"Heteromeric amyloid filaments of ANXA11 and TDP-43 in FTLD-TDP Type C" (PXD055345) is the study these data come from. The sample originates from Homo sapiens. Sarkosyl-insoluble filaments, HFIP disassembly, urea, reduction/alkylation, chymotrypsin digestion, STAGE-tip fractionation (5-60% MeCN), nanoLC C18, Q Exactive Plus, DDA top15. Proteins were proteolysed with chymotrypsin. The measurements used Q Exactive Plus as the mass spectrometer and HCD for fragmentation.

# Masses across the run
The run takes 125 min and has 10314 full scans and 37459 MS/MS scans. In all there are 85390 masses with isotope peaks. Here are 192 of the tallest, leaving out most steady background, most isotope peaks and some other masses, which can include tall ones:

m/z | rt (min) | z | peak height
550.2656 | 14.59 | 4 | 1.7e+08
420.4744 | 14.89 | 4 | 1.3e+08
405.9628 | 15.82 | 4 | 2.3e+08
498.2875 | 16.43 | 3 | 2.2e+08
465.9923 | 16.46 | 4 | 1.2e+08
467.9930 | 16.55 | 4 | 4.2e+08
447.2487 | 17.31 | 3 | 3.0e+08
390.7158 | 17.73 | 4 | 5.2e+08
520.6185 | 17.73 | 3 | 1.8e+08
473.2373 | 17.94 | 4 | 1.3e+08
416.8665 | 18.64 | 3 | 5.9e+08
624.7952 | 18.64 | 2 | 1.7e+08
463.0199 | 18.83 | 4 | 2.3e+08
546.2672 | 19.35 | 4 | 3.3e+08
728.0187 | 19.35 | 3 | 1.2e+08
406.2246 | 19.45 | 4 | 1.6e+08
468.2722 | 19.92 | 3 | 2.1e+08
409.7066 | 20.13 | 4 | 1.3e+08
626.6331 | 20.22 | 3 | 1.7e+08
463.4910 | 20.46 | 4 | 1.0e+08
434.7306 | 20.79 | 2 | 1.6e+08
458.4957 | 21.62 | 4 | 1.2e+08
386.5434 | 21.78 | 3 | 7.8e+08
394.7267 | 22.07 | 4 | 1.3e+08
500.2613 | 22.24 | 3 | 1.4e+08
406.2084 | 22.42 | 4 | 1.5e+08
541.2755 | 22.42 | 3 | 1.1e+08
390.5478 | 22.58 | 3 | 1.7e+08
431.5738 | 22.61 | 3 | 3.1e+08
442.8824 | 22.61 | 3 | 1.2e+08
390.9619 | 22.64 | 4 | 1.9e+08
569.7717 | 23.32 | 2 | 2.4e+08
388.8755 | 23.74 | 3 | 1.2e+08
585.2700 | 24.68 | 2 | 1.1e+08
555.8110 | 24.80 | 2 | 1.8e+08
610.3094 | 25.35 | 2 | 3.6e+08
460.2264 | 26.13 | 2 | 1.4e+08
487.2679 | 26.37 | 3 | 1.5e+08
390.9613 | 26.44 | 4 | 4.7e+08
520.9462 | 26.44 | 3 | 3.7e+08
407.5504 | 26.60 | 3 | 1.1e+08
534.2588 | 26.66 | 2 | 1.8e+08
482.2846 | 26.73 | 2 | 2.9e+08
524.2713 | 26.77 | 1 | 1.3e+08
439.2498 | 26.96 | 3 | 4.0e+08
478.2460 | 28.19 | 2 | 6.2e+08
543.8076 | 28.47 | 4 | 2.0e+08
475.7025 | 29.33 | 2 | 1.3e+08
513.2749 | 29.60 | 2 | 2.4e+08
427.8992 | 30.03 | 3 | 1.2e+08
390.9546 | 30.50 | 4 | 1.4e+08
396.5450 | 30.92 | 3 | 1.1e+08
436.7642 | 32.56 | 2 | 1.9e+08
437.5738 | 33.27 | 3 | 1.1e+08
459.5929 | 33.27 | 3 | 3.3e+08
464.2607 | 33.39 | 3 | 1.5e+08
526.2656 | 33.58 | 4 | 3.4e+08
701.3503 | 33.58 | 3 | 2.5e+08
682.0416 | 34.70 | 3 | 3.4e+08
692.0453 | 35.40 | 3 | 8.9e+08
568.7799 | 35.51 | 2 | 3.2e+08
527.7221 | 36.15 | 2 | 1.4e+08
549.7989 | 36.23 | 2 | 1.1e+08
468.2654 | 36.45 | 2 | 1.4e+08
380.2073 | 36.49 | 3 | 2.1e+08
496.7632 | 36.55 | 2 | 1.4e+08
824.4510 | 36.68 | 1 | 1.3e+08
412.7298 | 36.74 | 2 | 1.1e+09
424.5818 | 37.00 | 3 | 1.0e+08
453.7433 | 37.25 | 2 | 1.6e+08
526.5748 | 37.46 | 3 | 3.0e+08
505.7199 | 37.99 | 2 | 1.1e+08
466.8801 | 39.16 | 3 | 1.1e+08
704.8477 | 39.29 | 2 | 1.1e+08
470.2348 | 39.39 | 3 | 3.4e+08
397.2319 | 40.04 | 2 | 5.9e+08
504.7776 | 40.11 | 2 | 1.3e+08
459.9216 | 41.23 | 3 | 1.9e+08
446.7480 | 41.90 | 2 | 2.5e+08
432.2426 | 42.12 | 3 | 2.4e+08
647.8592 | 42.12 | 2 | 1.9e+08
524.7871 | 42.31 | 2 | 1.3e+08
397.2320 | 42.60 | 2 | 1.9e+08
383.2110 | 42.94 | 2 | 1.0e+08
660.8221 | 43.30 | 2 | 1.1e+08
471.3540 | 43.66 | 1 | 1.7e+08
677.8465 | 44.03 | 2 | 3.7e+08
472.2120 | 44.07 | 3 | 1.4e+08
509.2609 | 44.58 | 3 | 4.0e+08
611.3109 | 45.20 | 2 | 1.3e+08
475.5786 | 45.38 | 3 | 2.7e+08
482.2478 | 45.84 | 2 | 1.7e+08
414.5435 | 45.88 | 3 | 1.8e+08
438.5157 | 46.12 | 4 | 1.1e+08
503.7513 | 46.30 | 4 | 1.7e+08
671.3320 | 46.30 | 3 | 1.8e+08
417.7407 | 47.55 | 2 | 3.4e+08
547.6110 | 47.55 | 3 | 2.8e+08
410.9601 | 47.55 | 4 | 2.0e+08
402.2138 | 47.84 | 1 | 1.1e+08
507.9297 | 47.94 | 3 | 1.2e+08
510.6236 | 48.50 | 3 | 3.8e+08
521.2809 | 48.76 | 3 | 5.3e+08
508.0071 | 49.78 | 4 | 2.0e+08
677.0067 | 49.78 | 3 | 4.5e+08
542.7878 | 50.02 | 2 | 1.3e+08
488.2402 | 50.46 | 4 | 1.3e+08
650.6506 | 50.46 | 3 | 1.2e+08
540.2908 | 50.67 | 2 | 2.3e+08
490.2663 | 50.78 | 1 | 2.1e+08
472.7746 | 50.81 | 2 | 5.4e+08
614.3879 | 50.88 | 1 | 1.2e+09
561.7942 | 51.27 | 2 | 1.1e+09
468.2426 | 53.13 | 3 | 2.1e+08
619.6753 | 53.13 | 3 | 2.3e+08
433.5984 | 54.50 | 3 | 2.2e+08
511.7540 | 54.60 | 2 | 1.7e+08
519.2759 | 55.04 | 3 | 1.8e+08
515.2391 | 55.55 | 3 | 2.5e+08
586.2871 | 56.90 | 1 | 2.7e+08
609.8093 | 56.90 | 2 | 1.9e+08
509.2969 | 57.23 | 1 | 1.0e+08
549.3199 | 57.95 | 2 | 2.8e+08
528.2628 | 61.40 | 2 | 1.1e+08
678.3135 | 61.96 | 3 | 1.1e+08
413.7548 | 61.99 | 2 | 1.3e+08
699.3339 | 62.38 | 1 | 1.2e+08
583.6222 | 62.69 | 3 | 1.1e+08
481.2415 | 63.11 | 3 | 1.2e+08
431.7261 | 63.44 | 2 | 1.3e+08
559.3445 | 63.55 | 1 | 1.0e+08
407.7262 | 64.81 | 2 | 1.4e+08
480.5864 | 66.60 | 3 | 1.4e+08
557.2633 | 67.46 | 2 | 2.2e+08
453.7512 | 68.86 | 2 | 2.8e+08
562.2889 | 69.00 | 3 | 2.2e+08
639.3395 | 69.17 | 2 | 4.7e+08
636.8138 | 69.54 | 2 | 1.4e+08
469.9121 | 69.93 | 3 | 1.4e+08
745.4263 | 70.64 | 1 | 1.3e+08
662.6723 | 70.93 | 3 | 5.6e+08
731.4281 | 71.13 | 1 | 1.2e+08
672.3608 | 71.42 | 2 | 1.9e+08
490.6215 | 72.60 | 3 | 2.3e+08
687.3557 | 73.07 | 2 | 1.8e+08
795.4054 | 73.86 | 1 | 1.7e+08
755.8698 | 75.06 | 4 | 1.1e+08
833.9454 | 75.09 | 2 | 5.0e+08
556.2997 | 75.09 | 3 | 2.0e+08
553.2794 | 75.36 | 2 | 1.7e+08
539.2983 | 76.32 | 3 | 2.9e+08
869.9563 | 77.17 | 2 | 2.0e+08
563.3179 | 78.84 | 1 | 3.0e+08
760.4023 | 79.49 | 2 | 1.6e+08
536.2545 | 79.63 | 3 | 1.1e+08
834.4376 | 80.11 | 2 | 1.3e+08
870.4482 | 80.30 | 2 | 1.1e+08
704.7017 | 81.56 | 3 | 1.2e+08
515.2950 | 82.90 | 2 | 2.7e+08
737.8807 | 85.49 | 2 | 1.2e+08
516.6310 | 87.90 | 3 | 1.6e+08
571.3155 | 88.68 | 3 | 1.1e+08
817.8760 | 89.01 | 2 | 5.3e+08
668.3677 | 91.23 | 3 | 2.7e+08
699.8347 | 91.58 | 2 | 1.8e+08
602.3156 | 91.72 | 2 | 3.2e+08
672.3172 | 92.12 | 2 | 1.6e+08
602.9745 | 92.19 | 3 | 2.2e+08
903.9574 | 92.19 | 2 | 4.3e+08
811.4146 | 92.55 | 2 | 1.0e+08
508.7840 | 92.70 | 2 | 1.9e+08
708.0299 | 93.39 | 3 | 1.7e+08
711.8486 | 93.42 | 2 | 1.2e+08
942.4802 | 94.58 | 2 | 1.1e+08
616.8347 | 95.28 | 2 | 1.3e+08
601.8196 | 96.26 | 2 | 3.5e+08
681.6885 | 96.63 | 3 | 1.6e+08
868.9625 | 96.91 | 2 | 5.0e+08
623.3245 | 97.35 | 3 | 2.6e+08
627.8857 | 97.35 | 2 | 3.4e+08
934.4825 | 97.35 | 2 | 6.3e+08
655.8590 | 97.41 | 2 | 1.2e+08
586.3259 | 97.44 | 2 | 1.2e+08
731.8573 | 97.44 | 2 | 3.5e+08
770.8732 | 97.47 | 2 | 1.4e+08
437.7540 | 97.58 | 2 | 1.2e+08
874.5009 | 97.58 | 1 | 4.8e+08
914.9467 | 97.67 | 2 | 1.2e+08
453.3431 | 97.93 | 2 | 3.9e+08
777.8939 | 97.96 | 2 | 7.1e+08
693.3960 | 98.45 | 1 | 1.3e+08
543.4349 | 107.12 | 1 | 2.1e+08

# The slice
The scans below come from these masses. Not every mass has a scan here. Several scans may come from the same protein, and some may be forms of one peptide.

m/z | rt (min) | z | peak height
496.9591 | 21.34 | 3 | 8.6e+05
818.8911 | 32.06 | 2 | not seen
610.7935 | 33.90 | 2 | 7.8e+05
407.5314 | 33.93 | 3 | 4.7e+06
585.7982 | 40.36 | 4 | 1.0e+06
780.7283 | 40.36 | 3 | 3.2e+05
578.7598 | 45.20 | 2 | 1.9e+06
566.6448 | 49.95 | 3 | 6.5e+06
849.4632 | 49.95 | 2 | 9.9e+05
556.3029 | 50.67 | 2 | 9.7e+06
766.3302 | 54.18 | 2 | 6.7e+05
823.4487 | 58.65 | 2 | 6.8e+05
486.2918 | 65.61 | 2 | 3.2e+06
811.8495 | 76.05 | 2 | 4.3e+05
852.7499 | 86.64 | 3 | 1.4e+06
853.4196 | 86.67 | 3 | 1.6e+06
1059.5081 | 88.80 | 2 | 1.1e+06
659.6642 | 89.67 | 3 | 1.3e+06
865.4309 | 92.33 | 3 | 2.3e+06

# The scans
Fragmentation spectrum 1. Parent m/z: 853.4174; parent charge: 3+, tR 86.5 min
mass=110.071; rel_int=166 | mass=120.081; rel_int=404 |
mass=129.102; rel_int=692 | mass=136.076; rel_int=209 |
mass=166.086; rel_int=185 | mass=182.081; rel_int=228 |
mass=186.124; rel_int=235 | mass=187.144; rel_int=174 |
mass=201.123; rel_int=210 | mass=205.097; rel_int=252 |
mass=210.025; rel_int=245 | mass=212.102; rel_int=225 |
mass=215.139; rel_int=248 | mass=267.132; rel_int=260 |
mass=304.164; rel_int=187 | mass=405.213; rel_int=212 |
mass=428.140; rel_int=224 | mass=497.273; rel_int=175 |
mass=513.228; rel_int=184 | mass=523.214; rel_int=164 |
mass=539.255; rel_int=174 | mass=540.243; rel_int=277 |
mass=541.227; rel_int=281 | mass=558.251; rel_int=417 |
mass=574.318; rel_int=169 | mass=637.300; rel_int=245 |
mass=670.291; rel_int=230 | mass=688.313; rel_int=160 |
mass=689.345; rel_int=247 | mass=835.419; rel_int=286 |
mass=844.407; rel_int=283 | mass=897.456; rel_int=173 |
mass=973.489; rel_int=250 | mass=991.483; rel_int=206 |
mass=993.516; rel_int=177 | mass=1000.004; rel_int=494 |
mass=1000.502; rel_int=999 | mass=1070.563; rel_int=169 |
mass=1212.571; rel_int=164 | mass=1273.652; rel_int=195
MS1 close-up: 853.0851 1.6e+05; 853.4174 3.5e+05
Peak identities: 574.318 (y6), 689.345 (y7), 973.489 (y10), 1000.004 (y19(2+)), 558.251 (b6), 1212.571 (b12), 991.483 (y19-NH3(2+)), 428.140 (b5-NH3), 540.243 (b6-H2O), 541.227 (b6-NH3), 637.300 (b7-H2O), 1000.502 (y19(2+) iso1)
Proposed sequence: GSADNIPNLKDSLEEGQVDDAGKAL via the M+2 peak
Reliability: low

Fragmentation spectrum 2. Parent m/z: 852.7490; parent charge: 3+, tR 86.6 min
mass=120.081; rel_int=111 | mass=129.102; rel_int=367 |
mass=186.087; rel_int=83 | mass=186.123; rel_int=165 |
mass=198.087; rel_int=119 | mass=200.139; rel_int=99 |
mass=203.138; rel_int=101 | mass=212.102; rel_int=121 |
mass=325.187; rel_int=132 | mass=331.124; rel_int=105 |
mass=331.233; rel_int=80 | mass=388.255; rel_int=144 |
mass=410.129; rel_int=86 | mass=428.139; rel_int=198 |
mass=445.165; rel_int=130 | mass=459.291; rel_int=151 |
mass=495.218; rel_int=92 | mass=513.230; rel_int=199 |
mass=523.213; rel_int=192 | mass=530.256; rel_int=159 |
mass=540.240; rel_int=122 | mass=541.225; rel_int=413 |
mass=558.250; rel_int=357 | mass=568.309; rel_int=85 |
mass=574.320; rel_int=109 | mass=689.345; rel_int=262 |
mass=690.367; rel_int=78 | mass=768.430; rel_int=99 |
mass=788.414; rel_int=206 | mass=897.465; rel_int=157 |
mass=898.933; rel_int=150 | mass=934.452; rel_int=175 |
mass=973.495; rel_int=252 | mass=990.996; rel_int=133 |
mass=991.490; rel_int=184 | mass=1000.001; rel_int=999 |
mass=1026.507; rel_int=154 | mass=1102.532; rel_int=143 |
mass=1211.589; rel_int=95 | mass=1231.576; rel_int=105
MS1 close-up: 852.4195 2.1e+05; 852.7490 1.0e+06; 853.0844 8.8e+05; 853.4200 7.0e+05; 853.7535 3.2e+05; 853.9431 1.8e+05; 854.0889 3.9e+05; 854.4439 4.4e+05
Peak identities: 203.138 (y2), 331.233 (y3), 388.255 (y4), 459.291 (y5), 574.320 (y6), 689.345 (y7), 788.414 (y8), 973.495 (y10), 1102.532 (y11), 1231.576 (y12), 1000.001 (y19(2+)), 331.124 (b4), 445.165 (b5), 558.250 (b6), 934.452 (b18(2+)), 990.996 (y19-H2O(2+)), 991.490 (y19-NH3(2+)), 198.087 (b3-H2O), 428.139 (b5-NH3), 540.240 (b6-H2O), 541.225 (b6-NH3), 530.256 (a6), 186.087 (internal GQ), 186.123 (internal GK), 200.139 (internal KA), 212.102 (internal PN), 325.187 (internal NIP), 568.309 (internal PNLKD)
Proposed sequence: GSADNIPNLKDSLEEGQVDDAGKAL
Reliability: high

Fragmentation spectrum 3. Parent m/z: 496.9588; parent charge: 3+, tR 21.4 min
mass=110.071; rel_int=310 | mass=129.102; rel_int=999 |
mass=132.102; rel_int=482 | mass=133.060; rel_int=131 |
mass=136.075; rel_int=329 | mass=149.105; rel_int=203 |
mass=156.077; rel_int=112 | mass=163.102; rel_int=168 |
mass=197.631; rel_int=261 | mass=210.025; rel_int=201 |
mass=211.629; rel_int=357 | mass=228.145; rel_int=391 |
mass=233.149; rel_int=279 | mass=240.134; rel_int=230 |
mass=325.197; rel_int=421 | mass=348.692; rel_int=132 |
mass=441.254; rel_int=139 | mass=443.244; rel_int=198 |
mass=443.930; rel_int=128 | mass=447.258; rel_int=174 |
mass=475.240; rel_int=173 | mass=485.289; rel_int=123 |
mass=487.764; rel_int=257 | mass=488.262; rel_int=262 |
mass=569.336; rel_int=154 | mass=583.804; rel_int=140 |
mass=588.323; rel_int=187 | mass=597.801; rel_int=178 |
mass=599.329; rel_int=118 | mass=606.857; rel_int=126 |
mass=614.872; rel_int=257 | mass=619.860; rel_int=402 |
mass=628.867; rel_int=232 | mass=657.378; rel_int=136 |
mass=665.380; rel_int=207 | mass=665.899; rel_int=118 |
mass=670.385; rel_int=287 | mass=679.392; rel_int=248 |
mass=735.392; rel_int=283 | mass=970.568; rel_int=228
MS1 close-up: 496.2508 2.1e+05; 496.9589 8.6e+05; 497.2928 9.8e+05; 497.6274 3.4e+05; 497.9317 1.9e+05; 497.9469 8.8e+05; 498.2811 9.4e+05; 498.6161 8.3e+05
Peak identities: 132.102 (y1), 233.149 (y2), 970.568 (y9), 228.145 (b2), 325.197 (b3), 163.102 (b3(2+)), 211.629 (b4(2+)), 628.867 (b12(2+)), 679.392 (b13(2+)), 599.329 (b6-NH3), 569.336 (b11-H2O(2+)), 619.860 (b12-H2O(2+)), 670.385 (b13-H2O(2+))
Proposed sequence: RAPPPPKRAPSTTL
Reliability: fairly high

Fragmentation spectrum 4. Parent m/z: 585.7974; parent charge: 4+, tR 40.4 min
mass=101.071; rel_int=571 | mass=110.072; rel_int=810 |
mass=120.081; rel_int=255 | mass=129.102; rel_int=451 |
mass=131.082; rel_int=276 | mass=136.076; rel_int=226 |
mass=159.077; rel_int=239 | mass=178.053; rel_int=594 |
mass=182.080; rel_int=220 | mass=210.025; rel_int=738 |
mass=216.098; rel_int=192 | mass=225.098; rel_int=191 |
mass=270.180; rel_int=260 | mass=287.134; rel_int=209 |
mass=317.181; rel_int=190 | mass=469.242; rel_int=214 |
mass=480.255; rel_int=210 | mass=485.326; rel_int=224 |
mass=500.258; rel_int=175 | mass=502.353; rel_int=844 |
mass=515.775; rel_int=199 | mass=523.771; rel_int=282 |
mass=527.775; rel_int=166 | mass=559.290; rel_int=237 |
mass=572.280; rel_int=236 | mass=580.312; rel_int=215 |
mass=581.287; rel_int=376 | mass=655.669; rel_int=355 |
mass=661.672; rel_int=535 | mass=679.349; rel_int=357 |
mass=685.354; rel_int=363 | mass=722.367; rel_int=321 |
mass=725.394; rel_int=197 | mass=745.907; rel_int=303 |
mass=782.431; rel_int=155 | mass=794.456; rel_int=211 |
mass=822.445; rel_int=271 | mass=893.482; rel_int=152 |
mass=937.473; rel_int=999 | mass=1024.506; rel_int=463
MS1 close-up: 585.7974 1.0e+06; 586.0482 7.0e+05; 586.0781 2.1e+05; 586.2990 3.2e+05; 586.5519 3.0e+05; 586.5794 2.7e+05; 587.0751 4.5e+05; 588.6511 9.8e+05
Peak identities: 725.394 (y7), 937.473 (y9), 469.242 (y9(2+)), 1024.506 (y10), 581.287 (y11(2+)), 679.349 (y13(2+)), 661.672 (y19(3+)), 685.354 (y20(3+)), 159.077 (b2), 287.134 (b3), 572.280 (y11-H2O(2+)), 131.082 (a2), 101.071 (immonium Q), 110.072 (immonium H)
Proposed sequence: ASQAPSRSPTPVHSPDADRPGPL
Reliability: fairly high

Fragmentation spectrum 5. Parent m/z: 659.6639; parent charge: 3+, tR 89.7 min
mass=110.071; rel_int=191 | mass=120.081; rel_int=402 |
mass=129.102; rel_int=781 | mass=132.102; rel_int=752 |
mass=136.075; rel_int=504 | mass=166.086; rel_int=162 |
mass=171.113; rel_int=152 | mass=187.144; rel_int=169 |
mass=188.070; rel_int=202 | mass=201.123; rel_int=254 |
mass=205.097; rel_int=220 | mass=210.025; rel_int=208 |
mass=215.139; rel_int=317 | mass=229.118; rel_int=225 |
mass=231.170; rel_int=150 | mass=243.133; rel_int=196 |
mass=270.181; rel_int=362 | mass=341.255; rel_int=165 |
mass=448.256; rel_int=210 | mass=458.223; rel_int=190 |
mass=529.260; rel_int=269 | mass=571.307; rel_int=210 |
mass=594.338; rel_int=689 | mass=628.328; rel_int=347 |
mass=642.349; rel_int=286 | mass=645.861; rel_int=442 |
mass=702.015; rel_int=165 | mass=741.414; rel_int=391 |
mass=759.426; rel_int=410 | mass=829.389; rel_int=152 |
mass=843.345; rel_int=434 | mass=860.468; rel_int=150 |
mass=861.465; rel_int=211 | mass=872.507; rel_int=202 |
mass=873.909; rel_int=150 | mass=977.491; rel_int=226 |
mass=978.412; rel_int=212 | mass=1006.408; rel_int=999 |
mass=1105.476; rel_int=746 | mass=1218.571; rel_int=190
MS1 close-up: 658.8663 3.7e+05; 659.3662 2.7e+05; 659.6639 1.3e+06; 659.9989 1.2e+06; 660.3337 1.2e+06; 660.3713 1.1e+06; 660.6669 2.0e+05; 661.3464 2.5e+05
Peak identities: 132.102 (y1), 231.170 (y2), 759.426 (y7), 872.507 (y8), 843.345 (b8), 1006.408 (b9), 1105.476 (b10), 1218.571 (b11), 873.909 (b16(2+)), 741.414 (y7-H2O), 829.389 (b15-H2O(2+)), 978.412 (a9), 171.113 (internal VA), 187.144 (internal LT-CO), 201.123 (internal SL), 215.139 (internal LT), 229.118 (internal ID), 270.181 (internal VAV), 458.223 (internal DDKV), 110.071 (immonium H), 136.075 (immonium Y)
Proposed sequence: DSLTSHSDYVIDDKVAVL
Reliability: fairly high

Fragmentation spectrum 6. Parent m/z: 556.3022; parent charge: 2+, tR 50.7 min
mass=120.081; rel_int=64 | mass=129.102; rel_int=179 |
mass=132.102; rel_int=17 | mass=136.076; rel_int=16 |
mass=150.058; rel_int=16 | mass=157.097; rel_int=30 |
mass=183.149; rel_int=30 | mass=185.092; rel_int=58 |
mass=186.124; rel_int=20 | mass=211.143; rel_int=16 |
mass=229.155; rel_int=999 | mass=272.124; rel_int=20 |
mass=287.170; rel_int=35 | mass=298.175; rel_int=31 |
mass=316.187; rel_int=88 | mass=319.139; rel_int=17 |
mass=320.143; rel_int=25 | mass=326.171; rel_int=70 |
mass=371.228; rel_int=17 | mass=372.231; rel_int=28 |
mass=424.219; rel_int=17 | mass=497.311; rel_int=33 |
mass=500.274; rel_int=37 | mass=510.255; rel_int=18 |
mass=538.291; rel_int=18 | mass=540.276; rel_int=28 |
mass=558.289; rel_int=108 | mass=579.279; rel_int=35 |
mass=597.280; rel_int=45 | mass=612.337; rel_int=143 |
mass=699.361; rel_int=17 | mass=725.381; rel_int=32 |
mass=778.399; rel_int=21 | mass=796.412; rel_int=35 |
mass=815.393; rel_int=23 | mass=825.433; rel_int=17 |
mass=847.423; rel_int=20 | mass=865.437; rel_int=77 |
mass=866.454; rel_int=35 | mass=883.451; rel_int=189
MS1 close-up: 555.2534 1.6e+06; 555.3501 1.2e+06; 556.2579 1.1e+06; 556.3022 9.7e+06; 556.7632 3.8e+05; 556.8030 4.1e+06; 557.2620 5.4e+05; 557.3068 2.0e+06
Peak identities: 132.102 (y1), 229.155 (y2), 316.187 (y3), 500.274 (y5), 825.433 (y8), 287.170 (b3), 497.311 (b5), 612.337 (b6), 796.412 (b8), 883.451 (b9), 211.143 (y2-H2O), 298.175 (y3-H2O), 597.280 (y6-H2O), 778.399 (b8-H2O), 865.437 (b9-H2O), 157.097 (internal PS-CO), 185.092 (internal PS), 186.124 (internal GK), 272.124 (internal PSS), 326.171 (internal PLD), 510.255 (internal PLDPS)
Proposed sequence: TGKPLDPSSPL
Reliability: high

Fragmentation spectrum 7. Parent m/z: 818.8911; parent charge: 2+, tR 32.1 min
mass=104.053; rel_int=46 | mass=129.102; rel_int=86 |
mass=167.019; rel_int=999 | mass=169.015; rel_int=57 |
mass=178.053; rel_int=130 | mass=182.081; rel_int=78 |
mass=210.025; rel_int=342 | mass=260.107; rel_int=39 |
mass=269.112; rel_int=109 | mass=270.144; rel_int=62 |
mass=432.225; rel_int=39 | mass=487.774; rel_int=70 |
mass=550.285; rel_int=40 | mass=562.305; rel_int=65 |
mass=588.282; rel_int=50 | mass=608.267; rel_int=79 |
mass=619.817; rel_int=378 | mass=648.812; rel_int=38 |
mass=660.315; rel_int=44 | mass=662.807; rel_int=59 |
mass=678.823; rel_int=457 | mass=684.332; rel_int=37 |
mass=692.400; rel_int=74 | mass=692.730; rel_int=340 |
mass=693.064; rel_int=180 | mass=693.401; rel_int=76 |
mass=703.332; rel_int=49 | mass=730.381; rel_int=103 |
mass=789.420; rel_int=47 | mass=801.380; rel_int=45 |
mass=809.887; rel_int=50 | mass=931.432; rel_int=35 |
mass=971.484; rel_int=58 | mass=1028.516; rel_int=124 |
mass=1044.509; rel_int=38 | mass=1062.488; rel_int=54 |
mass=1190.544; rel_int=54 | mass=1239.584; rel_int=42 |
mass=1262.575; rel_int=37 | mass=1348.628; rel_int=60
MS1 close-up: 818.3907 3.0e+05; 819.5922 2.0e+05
Peak identities: 182.081 (y1), 269.112 (y2), 608.267 (y7), 1062.488 (y12), 1190.544 (y13), 1348.628 (y15), 730.381 (b7), 971.484 (b10), 1028.516 (b11), 1239.584 (b14), 648.812 (b15(2+)), 684.332 (b16(2+)), 270.144 (b3-H2O), 809.887 (parent-NH3(2+))
Proposed sequence: SSISAQRSPGGPGGGASY via the M+1 peak
Reliability: high

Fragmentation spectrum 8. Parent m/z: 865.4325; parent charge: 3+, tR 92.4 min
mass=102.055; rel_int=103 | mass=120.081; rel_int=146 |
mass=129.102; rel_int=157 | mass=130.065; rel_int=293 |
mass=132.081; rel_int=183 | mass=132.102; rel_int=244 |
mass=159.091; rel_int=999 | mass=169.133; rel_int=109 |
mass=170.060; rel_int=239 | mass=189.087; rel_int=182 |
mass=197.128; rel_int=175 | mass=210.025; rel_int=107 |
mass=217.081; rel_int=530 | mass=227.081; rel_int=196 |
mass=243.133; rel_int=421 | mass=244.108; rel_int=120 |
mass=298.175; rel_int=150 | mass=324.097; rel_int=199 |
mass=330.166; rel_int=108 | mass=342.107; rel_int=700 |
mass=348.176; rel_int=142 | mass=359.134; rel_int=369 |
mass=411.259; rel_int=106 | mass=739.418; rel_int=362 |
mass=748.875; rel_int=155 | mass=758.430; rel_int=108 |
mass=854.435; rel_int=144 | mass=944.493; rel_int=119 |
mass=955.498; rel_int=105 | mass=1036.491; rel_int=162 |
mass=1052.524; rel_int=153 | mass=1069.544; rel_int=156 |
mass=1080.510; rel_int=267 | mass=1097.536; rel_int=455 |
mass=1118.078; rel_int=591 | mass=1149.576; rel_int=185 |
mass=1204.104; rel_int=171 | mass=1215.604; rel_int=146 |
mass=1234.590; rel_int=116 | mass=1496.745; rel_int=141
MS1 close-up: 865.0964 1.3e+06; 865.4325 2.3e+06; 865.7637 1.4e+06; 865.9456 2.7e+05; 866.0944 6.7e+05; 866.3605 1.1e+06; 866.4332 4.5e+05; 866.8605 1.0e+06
Peak identities: 132.102 (y1), 348.176 (y3), 758.430 (y7), 1496.745 (y14), 748.875 (y14(2+)), 955.498 (y18(2+)), 1069.544 (y20(2+)), 1118.078 (y21(2+)), 1204.104 (y23(2+)), 244.108 (b2), 359.134 (b3), 1097.536 (b10), 243.133 (y2-H2O), 330.166 (y3-H2O), 1080.510 (b10-NH3), 1234.590 (b12-NH3), 169.133 (internal PV-CO), 189.087 (internal ES-CO), 197.128 (internal PV), 217.081 (internal ES), 298.175 (internal PTV), 411.259 (internal PTVI), 102.055 (immonium E), 159.091 (immonium W)
Proposed sequence: WGDPVESRGLPGPEDDKPTVISEL via the M+1 peak
Reliability: fairly high

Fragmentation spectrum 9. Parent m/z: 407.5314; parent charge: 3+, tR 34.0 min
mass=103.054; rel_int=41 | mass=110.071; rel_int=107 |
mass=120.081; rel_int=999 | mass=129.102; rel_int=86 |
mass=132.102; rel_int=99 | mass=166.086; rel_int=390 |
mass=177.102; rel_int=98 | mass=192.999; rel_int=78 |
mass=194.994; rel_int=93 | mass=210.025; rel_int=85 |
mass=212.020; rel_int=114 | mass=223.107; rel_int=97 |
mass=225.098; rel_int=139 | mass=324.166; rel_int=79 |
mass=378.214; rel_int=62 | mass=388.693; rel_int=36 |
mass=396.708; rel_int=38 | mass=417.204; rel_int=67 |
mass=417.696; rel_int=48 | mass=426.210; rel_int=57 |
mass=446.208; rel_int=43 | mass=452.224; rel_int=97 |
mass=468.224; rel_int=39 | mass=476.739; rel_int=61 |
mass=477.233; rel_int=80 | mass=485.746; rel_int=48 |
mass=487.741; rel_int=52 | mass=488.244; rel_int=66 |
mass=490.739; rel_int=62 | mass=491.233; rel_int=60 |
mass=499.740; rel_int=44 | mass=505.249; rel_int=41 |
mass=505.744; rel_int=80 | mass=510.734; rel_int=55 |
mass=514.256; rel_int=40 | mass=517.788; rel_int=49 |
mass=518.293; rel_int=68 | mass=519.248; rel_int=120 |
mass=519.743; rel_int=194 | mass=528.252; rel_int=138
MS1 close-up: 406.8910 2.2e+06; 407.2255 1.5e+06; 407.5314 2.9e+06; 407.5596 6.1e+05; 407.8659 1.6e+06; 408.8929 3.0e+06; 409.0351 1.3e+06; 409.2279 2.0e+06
Peak identities: 166.086 (y1), 223.107 (y2), 426.210 (b7(2+)), 499.740 (b8(2+)), 528.252 (b9(2+)), 120.081 (b2-H2O(2+)), 324.166 (b5-H2O(2+)), 388.693 (b6-H2O(2+)), 417.204 (b7-H2O(2+)), 417.696 (b7-NH3(2+)), 490.739 (b8-H2O(2+)), 491.233 (b8-NH3(2+)), 519.248 (b9-H2O(2+)), 519.743 (b9-NH3(2+)), 110.071 (immonium H)
Proposed sequence: QKRDHEGFGF
Reliability: fairly high

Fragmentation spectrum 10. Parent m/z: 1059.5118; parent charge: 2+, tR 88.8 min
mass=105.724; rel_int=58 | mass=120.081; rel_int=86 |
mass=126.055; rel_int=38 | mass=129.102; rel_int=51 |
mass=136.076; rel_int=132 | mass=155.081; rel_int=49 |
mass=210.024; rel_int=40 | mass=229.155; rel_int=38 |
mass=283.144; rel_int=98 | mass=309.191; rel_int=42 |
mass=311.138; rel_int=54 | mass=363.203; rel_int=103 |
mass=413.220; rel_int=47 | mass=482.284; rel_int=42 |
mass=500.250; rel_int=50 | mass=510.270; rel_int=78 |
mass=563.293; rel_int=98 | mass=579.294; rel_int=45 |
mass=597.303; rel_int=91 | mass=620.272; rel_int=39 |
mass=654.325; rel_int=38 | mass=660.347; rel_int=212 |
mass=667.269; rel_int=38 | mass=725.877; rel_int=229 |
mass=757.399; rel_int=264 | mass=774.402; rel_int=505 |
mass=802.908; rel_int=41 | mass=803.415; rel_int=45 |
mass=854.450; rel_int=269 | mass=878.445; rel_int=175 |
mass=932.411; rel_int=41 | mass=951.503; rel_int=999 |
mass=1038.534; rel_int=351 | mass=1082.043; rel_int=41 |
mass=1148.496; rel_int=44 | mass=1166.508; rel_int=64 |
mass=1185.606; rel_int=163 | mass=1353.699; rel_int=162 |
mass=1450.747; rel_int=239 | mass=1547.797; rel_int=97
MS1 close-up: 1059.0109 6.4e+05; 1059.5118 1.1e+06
Peak identities: 563.293 (y5), 660.347 (y6), 757.399 (y7), 854.450 (y8), 951.503 (y9), 1038.534 (y10), 1185.606 (y11), 1353.699 (y13), 1450.747 (y14), 725.877 (y14(2+)), 1547.797 (y15), 774.402 (y15(2+)), 802.908 (y16(2+)), 311.138 (b2), 667.269 (b6), 932.411 (b9), 1166.508 (b11), 1148.496 (b11-H2O), 283.144 (a2), 155.081 (internal GP), 363.203 (internal PPPA), 413.220 (internal PPAF), 500.250 (internal PPAFS), 510.270 (internal PPPAF), 597.303 (internal PPPAFS), 120.081 (immonium F), 136.076 (immonium Y), 803.415 (y16(2+) iso1)
Proposed sequence: YFDSGPPPAFSPPPPPGRAY via the M+1 peak
Reliability: high

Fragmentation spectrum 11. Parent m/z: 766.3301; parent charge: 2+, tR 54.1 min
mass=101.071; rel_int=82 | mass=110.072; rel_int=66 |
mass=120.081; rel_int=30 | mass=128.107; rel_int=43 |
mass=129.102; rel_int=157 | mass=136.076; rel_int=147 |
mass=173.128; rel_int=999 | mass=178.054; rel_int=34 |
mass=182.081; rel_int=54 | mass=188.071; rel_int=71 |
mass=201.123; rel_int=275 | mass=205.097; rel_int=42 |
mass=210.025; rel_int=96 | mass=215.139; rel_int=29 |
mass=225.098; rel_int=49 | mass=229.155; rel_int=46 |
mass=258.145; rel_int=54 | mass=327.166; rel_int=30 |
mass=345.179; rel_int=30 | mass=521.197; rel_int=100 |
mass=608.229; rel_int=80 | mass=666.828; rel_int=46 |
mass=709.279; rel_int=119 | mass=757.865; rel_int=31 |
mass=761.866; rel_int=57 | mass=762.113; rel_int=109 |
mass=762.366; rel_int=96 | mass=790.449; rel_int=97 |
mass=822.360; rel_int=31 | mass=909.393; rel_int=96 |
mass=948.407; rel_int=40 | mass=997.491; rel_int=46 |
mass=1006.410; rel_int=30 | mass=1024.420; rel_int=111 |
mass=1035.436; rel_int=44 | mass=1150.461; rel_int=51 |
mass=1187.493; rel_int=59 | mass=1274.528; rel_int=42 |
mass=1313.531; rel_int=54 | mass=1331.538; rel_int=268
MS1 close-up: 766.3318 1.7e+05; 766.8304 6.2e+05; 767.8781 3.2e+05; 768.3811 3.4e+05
Peak identities: 182.081 (y1), 521.197 (y4), 608.229 (y5), 709.279 (y6), 822.360 (y7), 909.393 (y8), 1024.420 (y9), 1187.493 (y10), 1274.528 (y11), 1331.538 (y12), 201.123 (b2), 258.145 (b3), 345.179 (b4), 1006.410 (y9-H2O), 1313.531 (y12-H2O), 327.166 (b4-H2O), 173.128 (a2), 215.139 (internal LT), 225.098 (internal SH), 110.072 (immonium H), 136.076 (immonium Y)
Proposed sequence: TVGSYDSLTSHSDY
Reliability: high

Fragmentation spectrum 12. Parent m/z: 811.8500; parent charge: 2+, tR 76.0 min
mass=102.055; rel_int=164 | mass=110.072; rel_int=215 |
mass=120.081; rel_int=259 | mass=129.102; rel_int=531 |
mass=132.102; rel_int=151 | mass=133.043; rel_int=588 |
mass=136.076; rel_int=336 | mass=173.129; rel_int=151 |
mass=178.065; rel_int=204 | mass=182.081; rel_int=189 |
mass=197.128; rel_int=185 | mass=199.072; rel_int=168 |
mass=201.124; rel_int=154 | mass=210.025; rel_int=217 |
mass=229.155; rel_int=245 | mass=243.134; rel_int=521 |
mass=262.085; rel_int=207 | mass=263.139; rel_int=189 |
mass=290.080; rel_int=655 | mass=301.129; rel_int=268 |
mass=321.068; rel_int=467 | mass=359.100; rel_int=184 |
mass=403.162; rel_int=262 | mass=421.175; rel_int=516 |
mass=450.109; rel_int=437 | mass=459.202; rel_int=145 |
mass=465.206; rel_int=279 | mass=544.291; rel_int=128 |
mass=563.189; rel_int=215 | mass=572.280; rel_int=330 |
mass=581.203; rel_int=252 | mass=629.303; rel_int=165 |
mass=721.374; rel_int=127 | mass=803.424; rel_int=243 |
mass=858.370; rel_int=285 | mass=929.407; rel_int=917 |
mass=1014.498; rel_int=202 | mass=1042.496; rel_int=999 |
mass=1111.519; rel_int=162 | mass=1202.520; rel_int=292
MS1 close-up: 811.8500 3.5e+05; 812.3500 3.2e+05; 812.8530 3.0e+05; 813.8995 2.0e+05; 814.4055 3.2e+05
Peak identities: 132.102 (y1), 421.175 (y3), 581.203 (y4), 301.129 (b2), 459.202 (b4), 572.280 (b5), 629.303 (b6), 858.370 (b9), 929.407 (b10), 465.206 (b10(2+)), 1042.496 (b11), 1202.520 (b12), 243.134 (y2-H2O), 403.162 (y3-H2O), 563.189 (y4-H2O), 1014.498 (a11), 262.085 (internal C(+57.02)E-CO), 290.080 (internal C(+57.02)E), 321.068 (internal C(+57.02)C(+57.02)), 450.109 (internal C(+57.02)C(+57.02)E), 102.055 (immonium E), 110.072 (immonium H), 133.043 (immonium C(cam)), 136.076 (immonium Y)
Proposed sequence: YHSALGGGDALC(+57.02)C(+57.02)EL
Reliability: high

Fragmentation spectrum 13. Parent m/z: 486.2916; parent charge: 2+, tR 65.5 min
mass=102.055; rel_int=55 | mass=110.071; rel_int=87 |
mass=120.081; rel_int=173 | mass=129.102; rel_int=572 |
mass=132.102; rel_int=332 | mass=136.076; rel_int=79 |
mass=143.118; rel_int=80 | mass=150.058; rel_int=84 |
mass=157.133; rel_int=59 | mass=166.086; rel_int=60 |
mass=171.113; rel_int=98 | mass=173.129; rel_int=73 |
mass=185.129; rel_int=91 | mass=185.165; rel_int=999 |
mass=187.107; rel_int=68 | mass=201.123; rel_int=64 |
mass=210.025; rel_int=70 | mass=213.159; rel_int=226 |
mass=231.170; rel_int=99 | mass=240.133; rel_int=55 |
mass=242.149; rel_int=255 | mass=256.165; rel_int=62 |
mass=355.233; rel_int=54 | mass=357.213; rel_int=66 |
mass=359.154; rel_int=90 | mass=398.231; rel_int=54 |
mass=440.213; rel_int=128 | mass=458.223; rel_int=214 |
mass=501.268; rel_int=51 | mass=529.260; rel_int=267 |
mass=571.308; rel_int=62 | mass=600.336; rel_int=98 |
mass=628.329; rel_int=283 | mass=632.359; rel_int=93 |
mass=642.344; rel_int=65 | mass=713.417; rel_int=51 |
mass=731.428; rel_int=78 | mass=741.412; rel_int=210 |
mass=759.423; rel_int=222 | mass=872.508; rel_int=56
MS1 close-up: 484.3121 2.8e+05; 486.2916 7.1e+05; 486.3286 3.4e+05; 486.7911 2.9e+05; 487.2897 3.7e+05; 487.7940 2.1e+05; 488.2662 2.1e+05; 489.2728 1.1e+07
Against scan 5, the neutral mass is about 1005.40 Da lighter. The peaks in common include that scan's y1, y2, y7 and y8.
Peak identities: 132.102 (y1), 231.170 (y2), 759.423 (y7), 872.508 (y8), 213.159 (b2), 571.308 (b5), 741.412 (b7), 185.165 (a2), 713.417 (a7), 359.154 (internal DDK), 458.223 (internal DDKV)
Proposed sequence: VIDDKVAVL
Reliability: fairly high

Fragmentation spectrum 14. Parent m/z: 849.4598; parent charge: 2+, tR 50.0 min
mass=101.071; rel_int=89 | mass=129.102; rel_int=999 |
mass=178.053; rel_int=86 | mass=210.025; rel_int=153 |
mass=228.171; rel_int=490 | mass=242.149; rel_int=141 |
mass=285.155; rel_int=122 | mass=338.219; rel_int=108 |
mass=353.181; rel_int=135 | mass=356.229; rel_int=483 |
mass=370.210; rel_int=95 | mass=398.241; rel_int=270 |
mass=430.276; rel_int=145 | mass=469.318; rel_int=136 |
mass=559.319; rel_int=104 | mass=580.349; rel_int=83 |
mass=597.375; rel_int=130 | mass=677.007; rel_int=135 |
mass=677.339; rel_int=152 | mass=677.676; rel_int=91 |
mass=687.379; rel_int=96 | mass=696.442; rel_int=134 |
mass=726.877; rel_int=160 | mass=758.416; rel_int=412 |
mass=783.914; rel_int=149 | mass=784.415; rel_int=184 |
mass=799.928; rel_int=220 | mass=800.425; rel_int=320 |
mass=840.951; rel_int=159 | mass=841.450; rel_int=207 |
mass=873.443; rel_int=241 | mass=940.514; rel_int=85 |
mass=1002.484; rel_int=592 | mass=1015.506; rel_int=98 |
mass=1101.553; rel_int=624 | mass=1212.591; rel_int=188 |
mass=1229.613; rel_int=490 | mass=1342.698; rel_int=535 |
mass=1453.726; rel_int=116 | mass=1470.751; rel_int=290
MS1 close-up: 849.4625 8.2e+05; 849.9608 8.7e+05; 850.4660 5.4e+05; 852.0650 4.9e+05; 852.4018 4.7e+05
Peak identities: 430.276 (y4), 559.319 (y5), 687.379 (y6), 758.416 (y7), 873.443 (y8), 1002.484 (y9), 1101.553 (y10), 1229.613 (y11), 1342.698 (y12), 1470.751 (y13), 799.928 (y14(2+)), 228.171 (b2), 356.229 (b3), 469.318 (b4), 597.375 (b5), 696.442 (b6), 940.514 (b8), 783.914 (b14(2+)), 1212.591 (y11-NH3), 1453.726 (y13-NH3), 726.877 (y13-H2O(2+)), 338.219 (b3-H2O), 580.349 (b5-NH3), 840.951 (parent-NH3(2+)), 242.149 (internal QL), 370.210 (internal QLQ), 101.071 (immonium Q), 784.415 (b14(2+) iso1), 800.425 (y14(2+) iso1), 841.450 (parent-NH3(2+) iso1)
Proposed sequence: VKQLQVEDAQERAAL
Reliability: high

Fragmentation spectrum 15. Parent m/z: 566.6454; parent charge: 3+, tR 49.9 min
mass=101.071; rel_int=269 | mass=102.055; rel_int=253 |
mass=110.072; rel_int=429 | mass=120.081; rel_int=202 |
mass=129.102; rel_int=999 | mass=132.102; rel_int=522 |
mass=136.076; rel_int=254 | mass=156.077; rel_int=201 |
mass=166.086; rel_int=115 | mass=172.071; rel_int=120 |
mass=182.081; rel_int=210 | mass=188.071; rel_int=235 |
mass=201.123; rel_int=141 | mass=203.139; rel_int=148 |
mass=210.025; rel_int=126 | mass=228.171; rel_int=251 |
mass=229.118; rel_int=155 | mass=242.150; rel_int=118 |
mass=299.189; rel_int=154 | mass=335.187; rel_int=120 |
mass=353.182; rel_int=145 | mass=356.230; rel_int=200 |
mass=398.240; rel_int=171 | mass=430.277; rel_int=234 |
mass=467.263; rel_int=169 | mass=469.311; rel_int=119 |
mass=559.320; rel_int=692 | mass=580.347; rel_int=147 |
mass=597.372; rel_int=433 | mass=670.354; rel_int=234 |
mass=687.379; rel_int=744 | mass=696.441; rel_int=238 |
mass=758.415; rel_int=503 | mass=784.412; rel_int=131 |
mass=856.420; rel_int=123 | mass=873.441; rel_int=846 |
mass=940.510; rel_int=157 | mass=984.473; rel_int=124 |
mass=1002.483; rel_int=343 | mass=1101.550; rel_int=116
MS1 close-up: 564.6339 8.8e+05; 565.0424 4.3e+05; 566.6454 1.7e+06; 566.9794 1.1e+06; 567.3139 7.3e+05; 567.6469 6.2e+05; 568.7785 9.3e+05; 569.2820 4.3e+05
The same neutral mass as scan 14, in a different charge state and at about the same time. The peaks in common include scan 14's b8, y4, y5, y6, y7, y8, y9 and y10.
Peak identities: 132.102 (y1), 203.139 (y2), 430.277 (y4), 559.320 (y5), 687.379 (y6), 758.415 (y7), 873.441 (y8), 1002.483 (y9), 1101.550 (y10), 228.171 (b2), 356.230 (b3), 469.311 (b4), 597.372 (b5), 299.189 (b5(2+)), 696.441 (b6), 940.510 (b8), 670.354 (y6-NH3), 335.187 (y6-H2O(2+)), 856.420 (y8-NH3), 984.473 (y9-H2O), 580.347 (b5-NH3), 201.123 (internal VE-CO), 229.118 (internal VE), 242.150 (internal QL), 101.071 (immonium Q), 102.055 (immonium E)
Proposed sequence: VKQLQVEDAQERAAL
Reliability: high

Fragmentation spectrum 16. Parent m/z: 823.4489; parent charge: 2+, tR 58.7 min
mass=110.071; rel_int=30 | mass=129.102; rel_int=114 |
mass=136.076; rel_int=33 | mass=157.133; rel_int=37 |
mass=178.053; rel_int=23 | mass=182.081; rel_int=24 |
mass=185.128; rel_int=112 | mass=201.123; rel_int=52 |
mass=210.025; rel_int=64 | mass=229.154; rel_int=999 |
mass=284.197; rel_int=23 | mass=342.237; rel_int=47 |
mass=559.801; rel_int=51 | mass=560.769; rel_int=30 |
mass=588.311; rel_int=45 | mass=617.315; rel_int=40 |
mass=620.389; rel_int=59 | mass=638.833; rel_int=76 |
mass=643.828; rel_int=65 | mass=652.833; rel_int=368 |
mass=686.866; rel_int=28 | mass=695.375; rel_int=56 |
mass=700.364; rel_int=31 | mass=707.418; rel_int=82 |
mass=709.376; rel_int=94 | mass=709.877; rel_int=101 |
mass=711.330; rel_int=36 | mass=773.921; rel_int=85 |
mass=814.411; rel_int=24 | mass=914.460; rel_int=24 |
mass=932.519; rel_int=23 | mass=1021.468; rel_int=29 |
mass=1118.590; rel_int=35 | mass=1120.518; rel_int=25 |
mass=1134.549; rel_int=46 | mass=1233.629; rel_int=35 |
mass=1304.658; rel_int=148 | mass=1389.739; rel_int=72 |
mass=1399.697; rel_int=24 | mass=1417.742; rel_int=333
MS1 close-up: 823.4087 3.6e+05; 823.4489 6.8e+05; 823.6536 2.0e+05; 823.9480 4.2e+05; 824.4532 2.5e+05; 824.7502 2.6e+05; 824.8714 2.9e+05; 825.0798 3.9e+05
Peak identities: 229.154 (y2), 342.237 (y3), 185.128 (b2), 284.197 (b3), 620.389 (b6), 707.418 (b7), 1118.590 (b11), 559.801 (b11(2+)), 588.311 (b12(2+)), 1304.658 (b13), 652.833 (b13(2+)), 1417.742 (b14), 709.376 (b14(2+)), 643.828 (b13-H2O(2+)), 700.364 (b14-H2O(2+)), 157.133 (a2), 1389.739 (a14), 110.071 (immonium H), 709.877 (b14(2+) iso1)
Proposed sequence: IAVKAHSPQGEGEIPL
Reliability: high

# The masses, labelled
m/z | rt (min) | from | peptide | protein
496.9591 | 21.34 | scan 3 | RAPPPPKRAPSTTL | SHANK3
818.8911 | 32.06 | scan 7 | SSISAQRSPGGPGGGASY via the M+1 peak | SHANK3
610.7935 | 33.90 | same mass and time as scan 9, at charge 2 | QKRDHEGFGF | SHANK3
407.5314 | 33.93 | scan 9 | QKRDHEGFGF | SHANK3
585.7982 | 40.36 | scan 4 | ASQAPSRSPTPVHSPDADRPGPL | SHANK3
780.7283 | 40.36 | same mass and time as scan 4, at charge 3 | ASQAPSRSPTPVHSPDADRPGPL | SHANK3
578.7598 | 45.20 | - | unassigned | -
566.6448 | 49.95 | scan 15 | VKQLQVEDAQERAAL | SHANK3
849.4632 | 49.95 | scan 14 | VKQLQVEDAQERAAL | SHANK3
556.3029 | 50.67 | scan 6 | TGKPLDPSSPL | SHANK3
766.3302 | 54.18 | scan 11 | TVGSYDSLTSHSDY | SHANK3
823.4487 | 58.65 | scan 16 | IAVKAHSPQGEGEIPL | SHANK3
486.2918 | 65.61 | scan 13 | VIDDKVAVL | SHANK3
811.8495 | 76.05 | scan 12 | YHSALGGGDALC(+57.02)C(+57.02)EL | SHANK3
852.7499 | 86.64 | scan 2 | GSADNIPNLKDSLEEGQVDDAGKAL | TMCC1
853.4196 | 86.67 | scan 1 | GSADNIPNLKDSLEEGQVDDAGKAL via the M+2 peak (uncertain) | TMCC1, if the peptide is right
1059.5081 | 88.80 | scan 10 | YFDSGPPPAFSPPPPPGRAY via the M+1 peak | SHANK3
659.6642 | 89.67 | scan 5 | DSLTSHSDYVIDDKVAVL | SHANK3
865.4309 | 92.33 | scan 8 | WGDPVESRGLPGPEDDKPTVISEL via the M+1 peak | SHANK3

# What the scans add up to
- Scans 3, 4, 5, 6, 7, 8, 9, 10, 11, 12, 13, 14, 15 and 16: 13 peptides of SH3 and multiple ankyrin repeat domains protein 3 (SHANK3, Q9BYB0). These scans cover residues 296-310, 552-567, 627-659, 751-764, 904-923, 1030-1044, 1173-1183, 1195-1217, 1549-1572 and 1619-1636 of its 1806 residues.